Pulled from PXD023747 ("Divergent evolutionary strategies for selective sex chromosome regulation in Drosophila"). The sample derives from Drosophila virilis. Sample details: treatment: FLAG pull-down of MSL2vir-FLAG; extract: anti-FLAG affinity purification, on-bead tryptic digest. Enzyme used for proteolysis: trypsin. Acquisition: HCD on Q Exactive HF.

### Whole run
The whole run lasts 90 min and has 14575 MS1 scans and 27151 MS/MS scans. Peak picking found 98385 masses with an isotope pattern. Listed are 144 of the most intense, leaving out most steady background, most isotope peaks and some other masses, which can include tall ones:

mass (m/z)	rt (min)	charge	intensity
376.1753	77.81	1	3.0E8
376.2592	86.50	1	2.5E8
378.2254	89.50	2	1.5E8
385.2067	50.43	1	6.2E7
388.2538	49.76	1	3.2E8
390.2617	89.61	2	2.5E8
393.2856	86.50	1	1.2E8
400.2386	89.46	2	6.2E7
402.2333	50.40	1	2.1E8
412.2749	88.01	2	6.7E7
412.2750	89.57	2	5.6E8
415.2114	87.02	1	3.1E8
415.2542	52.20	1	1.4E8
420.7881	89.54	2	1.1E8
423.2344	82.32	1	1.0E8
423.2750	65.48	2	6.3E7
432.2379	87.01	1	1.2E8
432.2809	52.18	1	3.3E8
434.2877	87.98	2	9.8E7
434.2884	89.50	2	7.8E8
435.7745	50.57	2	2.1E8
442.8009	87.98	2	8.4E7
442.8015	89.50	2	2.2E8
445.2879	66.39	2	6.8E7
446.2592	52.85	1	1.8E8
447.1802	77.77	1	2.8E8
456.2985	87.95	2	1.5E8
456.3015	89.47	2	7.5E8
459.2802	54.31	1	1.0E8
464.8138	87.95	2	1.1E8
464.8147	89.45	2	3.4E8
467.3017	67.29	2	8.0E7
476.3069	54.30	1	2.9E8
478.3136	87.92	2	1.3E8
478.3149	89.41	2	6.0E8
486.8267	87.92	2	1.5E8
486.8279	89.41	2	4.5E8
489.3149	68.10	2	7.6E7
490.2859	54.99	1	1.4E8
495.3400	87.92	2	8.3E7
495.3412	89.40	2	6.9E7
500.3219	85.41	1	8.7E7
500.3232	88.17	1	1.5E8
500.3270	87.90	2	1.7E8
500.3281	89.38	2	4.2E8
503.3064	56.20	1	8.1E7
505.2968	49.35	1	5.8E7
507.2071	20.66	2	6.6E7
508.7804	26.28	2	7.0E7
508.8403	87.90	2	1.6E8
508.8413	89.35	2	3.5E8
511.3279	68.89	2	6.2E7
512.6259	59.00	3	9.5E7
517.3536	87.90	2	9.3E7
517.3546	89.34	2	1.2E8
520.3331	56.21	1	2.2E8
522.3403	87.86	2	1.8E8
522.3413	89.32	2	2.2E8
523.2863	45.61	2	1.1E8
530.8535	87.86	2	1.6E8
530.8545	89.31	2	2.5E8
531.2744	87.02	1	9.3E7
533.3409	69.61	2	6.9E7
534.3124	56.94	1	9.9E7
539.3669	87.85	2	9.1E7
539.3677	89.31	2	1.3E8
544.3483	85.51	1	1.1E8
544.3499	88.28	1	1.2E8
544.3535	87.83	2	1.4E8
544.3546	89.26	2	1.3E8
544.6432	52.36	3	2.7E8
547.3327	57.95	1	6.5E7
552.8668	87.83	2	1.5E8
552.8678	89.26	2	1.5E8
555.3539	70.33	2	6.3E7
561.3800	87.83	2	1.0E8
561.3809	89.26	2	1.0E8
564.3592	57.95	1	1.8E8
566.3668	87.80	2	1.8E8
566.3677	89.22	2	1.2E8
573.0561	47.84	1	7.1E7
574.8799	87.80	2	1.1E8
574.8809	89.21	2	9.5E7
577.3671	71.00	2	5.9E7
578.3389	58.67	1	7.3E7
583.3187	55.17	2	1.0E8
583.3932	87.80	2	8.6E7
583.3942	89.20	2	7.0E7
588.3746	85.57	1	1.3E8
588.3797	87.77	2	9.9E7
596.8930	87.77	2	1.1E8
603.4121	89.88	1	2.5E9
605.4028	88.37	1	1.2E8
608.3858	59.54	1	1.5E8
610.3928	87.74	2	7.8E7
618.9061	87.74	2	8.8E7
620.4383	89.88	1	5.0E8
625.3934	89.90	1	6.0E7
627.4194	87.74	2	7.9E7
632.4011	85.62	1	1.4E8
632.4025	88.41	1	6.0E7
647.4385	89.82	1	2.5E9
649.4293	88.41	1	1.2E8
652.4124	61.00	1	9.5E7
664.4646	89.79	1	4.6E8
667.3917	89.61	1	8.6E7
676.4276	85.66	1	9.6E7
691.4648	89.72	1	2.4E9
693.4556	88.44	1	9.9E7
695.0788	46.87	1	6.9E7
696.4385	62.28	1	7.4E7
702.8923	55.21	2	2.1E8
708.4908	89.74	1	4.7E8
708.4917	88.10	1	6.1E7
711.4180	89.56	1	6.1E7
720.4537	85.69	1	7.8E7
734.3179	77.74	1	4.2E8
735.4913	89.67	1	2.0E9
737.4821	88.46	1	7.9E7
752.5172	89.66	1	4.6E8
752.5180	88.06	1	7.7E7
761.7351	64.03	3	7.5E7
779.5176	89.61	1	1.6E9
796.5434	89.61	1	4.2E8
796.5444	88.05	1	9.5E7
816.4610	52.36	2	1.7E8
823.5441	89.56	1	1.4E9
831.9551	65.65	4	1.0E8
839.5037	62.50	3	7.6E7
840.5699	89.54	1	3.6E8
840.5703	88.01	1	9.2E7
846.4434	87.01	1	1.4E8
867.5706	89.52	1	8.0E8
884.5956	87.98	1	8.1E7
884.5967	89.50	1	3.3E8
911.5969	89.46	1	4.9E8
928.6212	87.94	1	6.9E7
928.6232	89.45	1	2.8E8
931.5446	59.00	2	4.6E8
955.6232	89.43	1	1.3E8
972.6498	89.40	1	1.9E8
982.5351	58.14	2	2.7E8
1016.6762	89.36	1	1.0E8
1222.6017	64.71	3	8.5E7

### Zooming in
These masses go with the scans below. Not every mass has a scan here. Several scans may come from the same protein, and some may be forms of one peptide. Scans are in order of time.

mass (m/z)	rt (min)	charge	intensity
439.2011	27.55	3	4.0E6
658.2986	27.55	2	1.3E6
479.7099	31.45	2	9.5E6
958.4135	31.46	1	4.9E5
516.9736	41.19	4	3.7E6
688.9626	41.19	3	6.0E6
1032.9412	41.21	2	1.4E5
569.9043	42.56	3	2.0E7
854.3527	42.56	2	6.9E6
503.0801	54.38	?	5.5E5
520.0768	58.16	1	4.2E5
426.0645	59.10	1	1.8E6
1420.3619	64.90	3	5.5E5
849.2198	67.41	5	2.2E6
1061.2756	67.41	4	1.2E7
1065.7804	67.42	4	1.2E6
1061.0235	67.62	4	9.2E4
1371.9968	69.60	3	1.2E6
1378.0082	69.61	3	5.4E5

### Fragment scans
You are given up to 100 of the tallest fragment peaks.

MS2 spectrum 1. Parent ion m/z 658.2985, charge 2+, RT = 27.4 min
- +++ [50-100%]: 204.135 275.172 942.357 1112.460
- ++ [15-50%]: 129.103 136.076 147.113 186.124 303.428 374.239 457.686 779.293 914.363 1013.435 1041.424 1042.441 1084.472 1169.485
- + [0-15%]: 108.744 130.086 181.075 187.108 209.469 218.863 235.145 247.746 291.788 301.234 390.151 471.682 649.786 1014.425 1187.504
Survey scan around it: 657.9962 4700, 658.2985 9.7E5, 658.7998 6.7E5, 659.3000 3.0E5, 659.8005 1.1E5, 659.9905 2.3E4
Proposed peptides:
1. NSRC[+57.0215]TC[+57.0215]YVAGK (0.99)
Fragment ions:
| m/z | ion |
|---|---|
| 129.103 | y1-H2O |
| 130.086 | y1-NH3 |
| 136.076 | Y immonium |
| 147.113 | y1 |
| 186.124 | y2-H2O |
| 187.108 | y2-NH3 |
| 204.135 | y2 |
| 275.172 | y3 |
| 374.239 | y4 |
| 390.151 | b6++ |
| 471.682 | b7++ |
| 649.786 | parent-NH3++ |
| 779.293 | b6 |
| 914.363 | a7 |
| 942.357 | b7 |
| 1013.435 | a8 |
| 1041.424 | b8 |
| 1084.472 | a9 |
| 1112.460 | b9 |
| 1169.485 | b10 |

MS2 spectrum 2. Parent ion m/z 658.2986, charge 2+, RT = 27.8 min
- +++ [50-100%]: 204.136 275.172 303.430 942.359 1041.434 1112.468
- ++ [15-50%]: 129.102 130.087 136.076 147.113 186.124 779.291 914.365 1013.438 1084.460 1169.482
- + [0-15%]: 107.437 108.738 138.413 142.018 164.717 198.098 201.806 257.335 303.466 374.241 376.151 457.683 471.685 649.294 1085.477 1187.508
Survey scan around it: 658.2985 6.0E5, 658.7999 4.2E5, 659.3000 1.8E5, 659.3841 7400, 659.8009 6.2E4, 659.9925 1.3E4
The same precursor as scan 1 and at about the same time. Shared peaks include that scan's b7++, b8, b9, b10, y1, y2, y3 and y4.
Proposed peptides:
1. NSRC[+57.0215]TC[+57.0215]YVAGK (0.99)
Fragment ions:
| m/z | ion |
|---|---|
| 129.102 | y1-H2O |
| 130.087 | y1-NH3 |
| 136.076 | Y immonium |
| 147.113 | y1 |
| 186.124 | y2-H2O |
| 204.136 | y2 |
| 275.172 | y3 |
| 374.241 | y4 |
| 471.685 | b7++ |
| 649.294 | parent-H2O++ |
| 779.291 | b6 |
| 914.365 | a7 |
| 942.359 | b7 |
| 1013.438 | a8 |
| 1041.434 | b8 |
| 1112.468 | b9 |
| 1169.482 | b10 |

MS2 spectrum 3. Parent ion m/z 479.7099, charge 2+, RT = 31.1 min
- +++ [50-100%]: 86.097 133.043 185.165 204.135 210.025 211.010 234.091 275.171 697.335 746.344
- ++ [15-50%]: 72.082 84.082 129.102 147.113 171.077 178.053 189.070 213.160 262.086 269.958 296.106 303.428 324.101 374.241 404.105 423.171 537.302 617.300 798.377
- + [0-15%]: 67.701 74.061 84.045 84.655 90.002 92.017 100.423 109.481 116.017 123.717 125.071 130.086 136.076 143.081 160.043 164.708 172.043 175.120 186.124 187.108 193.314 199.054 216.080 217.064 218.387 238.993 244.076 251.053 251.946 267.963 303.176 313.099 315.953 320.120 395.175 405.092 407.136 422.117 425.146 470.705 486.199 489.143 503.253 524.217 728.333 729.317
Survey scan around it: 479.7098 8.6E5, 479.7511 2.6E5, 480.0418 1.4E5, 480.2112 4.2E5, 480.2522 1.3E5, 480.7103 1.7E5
Relative to scan 1, this peptide measures about 357.18 Da lighter. Shared peaks include scan 1's y1, y2, y3 and y4. Shifted by that mass: that scan's b6 to 422.117 (b3 here).
Proposed peptides:
1. C[+57.0215]TC[+57.0215]YVAGK (0.99)
Fragment ions:
| m/z | ion |
|---|---|
| 72.082 | V immonium |
| 74.061 | T immonium |
| 84.082 | K-NH3 immonium |
| 129.102 | y1-H2O |
| 130.086 | y1-NH3 |
| 133.043 | a1 |
| 136.076 | Y immonium |
| 147.113 | y1 |
| 186.124 | y2-H2O |
| 187.108 | y2-NH3 |
| 204.135 | y2 |
| 234.091 | a2 |
| 244.076 | b2-H2O |
| 262.086 | b2 |
| 275.171 | y3 |
| 296.106 | C[+57.0215]Y-CO internal |
| 324.101 | C[+57.0215]Y internal |
| 374.241 | y4 |
| 404.105 | b3-H2O |
| 422.117 | b3 |
| 423.171 | C[+57.0215]YV internal |
| 425.146 | TC[+57.0215]Y internal |
| 470.705 | parent-H2O++ |
| 524.217 | TC[+57.0215]YV internal |
| 537.302 | y5 |
| 697.335 | y6 |
| 798.377 | y7 |

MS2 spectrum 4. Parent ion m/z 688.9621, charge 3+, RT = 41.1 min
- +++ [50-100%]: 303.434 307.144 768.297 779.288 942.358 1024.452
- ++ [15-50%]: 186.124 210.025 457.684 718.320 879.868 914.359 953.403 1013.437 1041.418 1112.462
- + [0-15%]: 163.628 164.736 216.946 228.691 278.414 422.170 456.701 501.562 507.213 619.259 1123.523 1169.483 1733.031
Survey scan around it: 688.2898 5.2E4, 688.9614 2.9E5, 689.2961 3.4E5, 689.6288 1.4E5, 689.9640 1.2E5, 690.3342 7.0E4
Relative to scan 2, the neutral mass is about 749.28 Da heavier. Shared peaks include scan 2's b6, b7, b8, b9 and b10. Shifted by that mass: that scan's y2 to 953.403 (y8 here), y3 to 1024.452 (y9 here), y4 to 1123.523 (y10 here).
Proposed peptides:
1. NSRC[+57.0215]TC[+57.0215]YVAGKSC[+57.0215]VDC[+57.0215]K (0.99)
Fragment ions:
| m/z | ion |
|---|---|
| 186.124 | GK internal |
| 307.144 | y2 |
| 422.170 | y3 |
| 619.259 | b5 |
| 768.297 | y6 |
| 779.288 | b6 |
| 879.868 | b15++ |
| 914.359 | a7 |
| 942.358 | b7 |
| 953.403 | y8 |
| 1024.452 | y9 |
| 1041.418 | b8 |
| 1112.462 | b9 |
| 1123.523 | y10 |
| 1169.483 | b10 |

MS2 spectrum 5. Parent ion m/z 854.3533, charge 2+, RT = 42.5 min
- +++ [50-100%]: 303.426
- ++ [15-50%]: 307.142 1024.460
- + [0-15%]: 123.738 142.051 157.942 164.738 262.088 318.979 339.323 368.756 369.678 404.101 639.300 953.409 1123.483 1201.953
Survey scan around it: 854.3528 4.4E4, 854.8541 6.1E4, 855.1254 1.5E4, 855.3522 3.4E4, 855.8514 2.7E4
Against scan 4, this peptide measures about 357.17 Da lighter. Shared peaks include scan 4's y2, y8 and y9. Moved by the same mass: that scan's b5 to 262.088 (b2 here).
Proposed peptides:
1. C[+57.0215]TC[+57.0215]YVAGKSC[+57.0215]VDC[+57.0215]K (0.90)
Fragment ions:
| m/z | ion |
|---|---|
| 262.088 | b2 |
| 307.142 | y2 |
| 404.101 | b3-H2O |
| 953.409 | y8 |
| 1024.460 | y9 |

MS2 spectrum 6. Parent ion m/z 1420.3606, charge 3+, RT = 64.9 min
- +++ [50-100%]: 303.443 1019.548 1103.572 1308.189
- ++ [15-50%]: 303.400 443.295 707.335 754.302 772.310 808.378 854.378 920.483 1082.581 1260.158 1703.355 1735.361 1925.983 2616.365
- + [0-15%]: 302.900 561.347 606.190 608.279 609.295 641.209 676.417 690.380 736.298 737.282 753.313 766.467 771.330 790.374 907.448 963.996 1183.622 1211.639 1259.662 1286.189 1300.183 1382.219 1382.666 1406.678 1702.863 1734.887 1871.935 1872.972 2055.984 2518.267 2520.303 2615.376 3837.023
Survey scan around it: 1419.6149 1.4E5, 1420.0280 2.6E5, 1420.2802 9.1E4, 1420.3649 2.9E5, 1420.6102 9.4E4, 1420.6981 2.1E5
Proposed peptides:
1. SNDGNTSIPEFAYVM[+15.9949]PPPAVVEPTLESQSTPSPTEQPAKK at M+2 (0.60)
Fragment ions:
| m/z | ion |
|---|---|
| 443.295 | y4 |
| 771.330 | b8-H2O |
| 772.310 | b8-NH3 |
| 1082.581 | y10 |
| 1183.622 | y11 |
| 1259.662 | y24++ |
| 1260.158 | y24++ M+1 |
| 1308.189 | y25++ |
| 1702.863 | y32-CH4SO++ |
| 1703.355 | y32-CH4SO++ M+1 |
| 1734.887 | y32++ |
| 1925.983 | y18 |
| 2055.984 | b39++ |
| 2518.267 | y24 |
| 2615.376 | y25 |
| 2616.365 | y25 M+1 |

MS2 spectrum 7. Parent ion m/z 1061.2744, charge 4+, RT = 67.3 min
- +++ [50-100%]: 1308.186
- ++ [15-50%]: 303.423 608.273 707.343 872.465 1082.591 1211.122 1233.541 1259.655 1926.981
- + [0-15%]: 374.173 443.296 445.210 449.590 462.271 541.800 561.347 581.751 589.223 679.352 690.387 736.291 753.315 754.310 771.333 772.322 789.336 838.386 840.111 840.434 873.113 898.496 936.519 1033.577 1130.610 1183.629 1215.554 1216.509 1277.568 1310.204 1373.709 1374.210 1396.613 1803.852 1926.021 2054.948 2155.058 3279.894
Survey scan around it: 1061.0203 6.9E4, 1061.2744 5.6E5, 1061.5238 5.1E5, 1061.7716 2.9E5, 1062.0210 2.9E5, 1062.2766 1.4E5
Proposed peptides:
1. SNDGNTSIPEFAYVMPPPAVVEPTLESQSTPSPTEQPAKK at M+1 (0.90)
Fragment ions:
| m/z | ion |
|---|---|
| 374.173 | PEF internal |
| 443.296 | y4 |
| 445.210 | PEFA internal |
| 462.271 | PPPAV internal |
| 541.800 | y10++ |
| 589.223 | b6 |
| 608.273 | PEFAY internal |
| 707.343 | PEFAYV internal |
| 771.333 | b8-H2O |
| 772.322 | b8-NH3 |
| 789.336 | b8 |
| 840.111 | y24+++ |
| 872.465 | y25+++ |
| 898.496 | y8 |
| 1082.591 | y10 |
| 1183.629 | y11 |
| 1211.122 | y23++ |
| 1216.509 | b12-NH3 |
| 1233.541 | b12 |
| 1259.655 | y24++ |
| 1308.186 | y25++ |
| 1373.709 | y26++ |
| 1374.210 | y26++ M+1 |
| 1396.613 | b13 |

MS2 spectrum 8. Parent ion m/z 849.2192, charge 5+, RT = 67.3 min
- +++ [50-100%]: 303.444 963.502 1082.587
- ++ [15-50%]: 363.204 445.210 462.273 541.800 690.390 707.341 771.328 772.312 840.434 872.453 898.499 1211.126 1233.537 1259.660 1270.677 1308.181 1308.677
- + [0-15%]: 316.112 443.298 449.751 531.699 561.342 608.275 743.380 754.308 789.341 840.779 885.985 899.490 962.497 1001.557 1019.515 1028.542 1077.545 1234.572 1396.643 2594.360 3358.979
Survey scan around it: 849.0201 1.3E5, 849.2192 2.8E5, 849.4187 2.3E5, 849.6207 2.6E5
Proposed peptides:
1. SNDGNTSIPEFAYVMPPPAVVEPTLESQSTPSPTEQPAKK at M+1 (0.90)
Fragment ions:
| m/z | ion |
|---|---|
| 363.204 | PPPA internal |
| 443.298 | y4 |
| 445.210 | PEFA internal |
| 449.751 | y8++ |
| 462.273 | PPPAV internal |
| 541.800 | y10++ |
| 561.342 | PPPAVV internal |
| 608.275 | PEFAY internal |
| 707.341 | PEFAYV internal |
| 743.380 | y14++ |
| 771.328 | b8-H2O |
| 772.312 | b8-NH3 |
| 789.341 | b8 |
| 872.453 | y25+++ |
| 898.499 | y8 |
| 963.502 | y18++ |
| 1019.515 | y19-NH3++ |
| 1077.545 | y20++ |
| 1082.587 | y10 |
| 1211.126 | y23++ |
| 1233.537 | b12 |
| 1259.660 | y24++ |
| 1270.677 | y12 |
| 1308.181 | y25++ |
| 1308.677 | y25++ M+1 |

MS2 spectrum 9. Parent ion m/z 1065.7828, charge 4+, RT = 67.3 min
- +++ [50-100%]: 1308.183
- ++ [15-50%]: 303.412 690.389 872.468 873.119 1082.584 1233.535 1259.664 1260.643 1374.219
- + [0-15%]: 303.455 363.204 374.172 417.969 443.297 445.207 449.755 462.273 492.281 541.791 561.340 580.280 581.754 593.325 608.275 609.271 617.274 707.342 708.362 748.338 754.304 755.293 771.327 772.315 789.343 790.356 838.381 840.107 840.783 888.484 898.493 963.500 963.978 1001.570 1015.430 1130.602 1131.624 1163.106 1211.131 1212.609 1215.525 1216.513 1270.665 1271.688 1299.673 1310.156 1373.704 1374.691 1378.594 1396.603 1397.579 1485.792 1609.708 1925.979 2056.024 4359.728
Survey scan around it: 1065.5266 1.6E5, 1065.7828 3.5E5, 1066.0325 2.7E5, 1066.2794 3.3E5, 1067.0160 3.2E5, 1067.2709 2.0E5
Proposed peptides:
1. SNDGNTSIPEFAYVM[+15.9949]PPPAVVEPTLESQSTPSPTEQPAKK at M+3 (0.90)
Fragment ions:
| m/z | ion |
|---|---|
| 363.204 | PPPA internal |
| 374.172 | PEF internal |
| 443.297 | y4 |
| 445.207 | PEFA internal |
| 449.755 | y8++ |
| 462.273 | PPPAV internal |
| 541.791 | y10++ |
| 561.340 | PPPAVV internal |
| 608.275 | PEFAY internal |
| 707.342 | PEFAYV internal |
| 771.327 | b8-H2O |
| 772.315 | b8-NH3 |
| 789.343 | b8 |
| 840.107 | y24+++ |
| 872.468 | y25+++ |
| 898.493 | y8 |
| 963.500 | y18++ |
| 1015.430 | b10 |
| 1082.584 | y10 |
| 1211.131 | y23++ |
| 1215.525 | b12-H2O |
| 1216.513 | b12-NH3 |
| 1233.535 | b12 |
| 1259.664 | y24++ |
| 1270.665 | y12 |
| 1299.673 | y25-NH3++ |
| 1308.183 | y25++ |
| 1378.594 | b13-H2O |
| 1396.603 | b13 |
| 1925.979 | y18 |

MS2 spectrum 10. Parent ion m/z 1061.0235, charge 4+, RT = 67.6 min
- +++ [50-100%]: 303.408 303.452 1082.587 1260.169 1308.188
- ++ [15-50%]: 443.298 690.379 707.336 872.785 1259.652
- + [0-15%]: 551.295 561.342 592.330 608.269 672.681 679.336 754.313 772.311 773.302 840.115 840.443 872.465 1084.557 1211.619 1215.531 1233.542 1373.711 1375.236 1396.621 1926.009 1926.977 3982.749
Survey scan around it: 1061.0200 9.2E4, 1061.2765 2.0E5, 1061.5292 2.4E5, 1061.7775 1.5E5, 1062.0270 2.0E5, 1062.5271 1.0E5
Proposed peptides:
1. SNDGNTSIPEFAYVMPPPAVVEPTLESQSTPSPTEQPAKK (0.60)
Fragment ions:
| m/z | ion |
|---|---|
| 443.298 | y4 |
| 561.342 | PPPAVV internal |
| 592.330 | y11++ |
| 772.311 | b8-NH3 |
| 840.115 | y24+++ |
| 840.443 | y24+++ M+1 |
| 872.465 | y25+++ |
| 1082.587 | y10 |
| 1215.531 | b12-H2O |
| 1233.542 | b12 |
| 1259.652 | y24++ |
| 1308.188 | y25++ |
| 1373.711 | y26++ |
| 1396.621 | b13 |
| 1926.009 | y18 |

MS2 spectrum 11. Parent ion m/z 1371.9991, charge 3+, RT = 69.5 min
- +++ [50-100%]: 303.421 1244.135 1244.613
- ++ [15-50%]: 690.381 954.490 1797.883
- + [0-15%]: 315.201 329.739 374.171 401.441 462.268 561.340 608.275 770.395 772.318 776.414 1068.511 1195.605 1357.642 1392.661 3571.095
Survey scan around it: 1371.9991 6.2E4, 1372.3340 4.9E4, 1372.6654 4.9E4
Proposed peptides:
1. SNDGNTSIPEFAYVMPPPAVVEPTLESQSTPSPTEQPAK at M+1 (0.45)
2. SN[+0.9840]DGNTSIPEFAYVMPPPAVVEPTLESQSTPSPTEQPAK (0.05)
3. SNDGN[+0.9840]TSIPEFAYVMPPPAVVEPTLESQSTPSPTEQPAK (0.05)
The 1 Da shift has two readings: isotope or deamidation.
Fragment ions, taking the likeliest candidate:
| m/z | ion |
|---|---|
| 315.201 | y3 |
| 374.171 | PEF internal |
| 462.268 | PPPAV internal |
| 561.340 | PPPAVV internal |
| 608.275 | PEFAY internal |
| 770.395 | y7 |
| 772.318 | b8-NH3 |
| 954.490 | y9 |
| 1195.605 | y23++ |
| 1244.135 | y24++ |
| 1357.642 | y13 |
| 1797.883 | y17 |

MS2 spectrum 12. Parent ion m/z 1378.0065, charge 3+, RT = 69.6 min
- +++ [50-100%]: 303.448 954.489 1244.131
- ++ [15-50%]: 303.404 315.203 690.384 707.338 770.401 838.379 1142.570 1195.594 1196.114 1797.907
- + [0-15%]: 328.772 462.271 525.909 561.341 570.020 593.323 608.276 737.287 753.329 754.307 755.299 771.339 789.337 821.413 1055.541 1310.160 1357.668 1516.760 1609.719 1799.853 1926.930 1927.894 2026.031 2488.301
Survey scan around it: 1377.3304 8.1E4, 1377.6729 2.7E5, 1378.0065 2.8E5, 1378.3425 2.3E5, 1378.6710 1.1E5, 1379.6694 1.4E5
Proposed peptides:
1. SNDGNTSIPEFAYVM[+15.9949]PPPAVVEPTLESQSTPSPTEQPAK at M+3 (0.90)
Fragment ions:
| m/z | ion |
|---|---|
| 315.203 | y3 |
| 462.271 | PPPAV internal |
| 561.341 | PPPAVV internal |
| 608.276 | PEFAY internal |
| 707.338 | PEFAYV internal |
| 770.401 | y7 |
| 771.339 | b8-H2O |
| 789.337 | b8 |
| 954.489 | y9 |
| 1055.541 | y10 |
| 1142.570 | y11 |
| 1195.594 | y23++ |
| 1244.131 | y24++ |
| 1357.668 | y13 |
| 1797.907 | y17 |
| 1926.930 | y18 |
| 2026.031 | y19 |

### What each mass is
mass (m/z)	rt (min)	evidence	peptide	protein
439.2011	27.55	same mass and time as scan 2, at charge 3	NSRC[+57.0215]TC[+57.0215]YVAGK	Dvir\msl-2
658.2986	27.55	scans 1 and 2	NSRC[+57.0215]TC[+57.0215]YVAGK	Dvir\msl-2
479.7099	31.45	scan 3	C[+57.0215]TC[+57.0215]YVAGK	Dvir\msl-2
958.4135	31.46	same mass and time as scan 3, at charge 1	C[+57.0215]TC[+57.0215]YVAGK	Dvir\msl-2
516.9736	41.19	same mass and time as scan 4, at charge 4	NSRC[+57.0215]TC[+57.0215]YVAGKSC[+57.0215]VDC[+57.0215]K	Dvir\msl-2
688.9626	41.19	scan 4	NSRC[+57.0215]TC[+57.0215]YVAGKSC[+57.0215]VDC[+57.0215]K	Dvir\msl-2
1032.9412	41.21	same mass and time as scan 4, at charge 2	NSRC[+57.0215]TC[+57.0215]YVAGKSC[+57.0215]VDC[+57.0215]K	Dvir\msl-2
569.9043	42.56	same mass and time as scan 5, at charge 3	C[+57.0215]TC[+57.0215]YVAGKSC[+57.0215]VDC[+57.0215]K	Dvir\msl-2
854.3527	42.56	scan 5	C[+57.0215]TC[+57.0215]YVAGKSC[+57.0215]VDC[+57.0215]K	Dvir\msl-2
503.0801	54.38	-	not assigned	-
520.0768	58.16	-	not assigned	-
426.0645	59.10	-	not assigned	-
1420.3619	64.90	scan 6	SNDGNTSIPEFAYVM[+15.9949]PPPAVVEPTLESQSTPSPTEQPAKK at M+2 (uncertain)	Dvir\msl-2, if the peptide is right
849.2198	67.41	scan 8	SNDGNTSIPEFAYVMPPPAVVEPTLESQSTPSPTEQPAKK at M+1	Dvir\msl-2
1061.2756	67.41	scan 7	SNDGNTSIPEFAYVMPPPAVVEPTLESQSTPSPTEQPAKK at M+1	Dvir\msl-2
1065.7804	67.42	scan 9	SNDGNTSIPEFAYVM[+15.9949]PPPAVVEPTLESQSTPSPTEQPAKK at M+3	Dvir\msl-2
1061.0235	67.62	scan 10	SNDGNTSIPEFAYVMPPPAVVEPTLESQSTPSPTEQPAKK (uncertain)	Dvir\msl-2, if the peptide is right
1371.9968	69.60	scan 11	SNDGNTSIPEFAYVMPPPAVVEPTLESQSTPSPTEQPAK at M+1 (only a guess)	Dvir\msl-2, if the peptide is right
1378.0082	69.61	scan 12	SNDGNTSIPEFAYVM[+15.9949]PPPAVVEPTLESQSTPSPTEQPAK at M+3	Dvir\msl-2

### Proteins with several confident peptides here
- Scans 1, 2, 3, 4, 5, 7, 8, 9 and 12: 6 peptides of Msl-2, isoform A (Dvir\msl-2, B4LSG7). These scans cover residues 538-554 and 667-706 of its 812 residues. Scans 6, 10 and 11 may belong here too.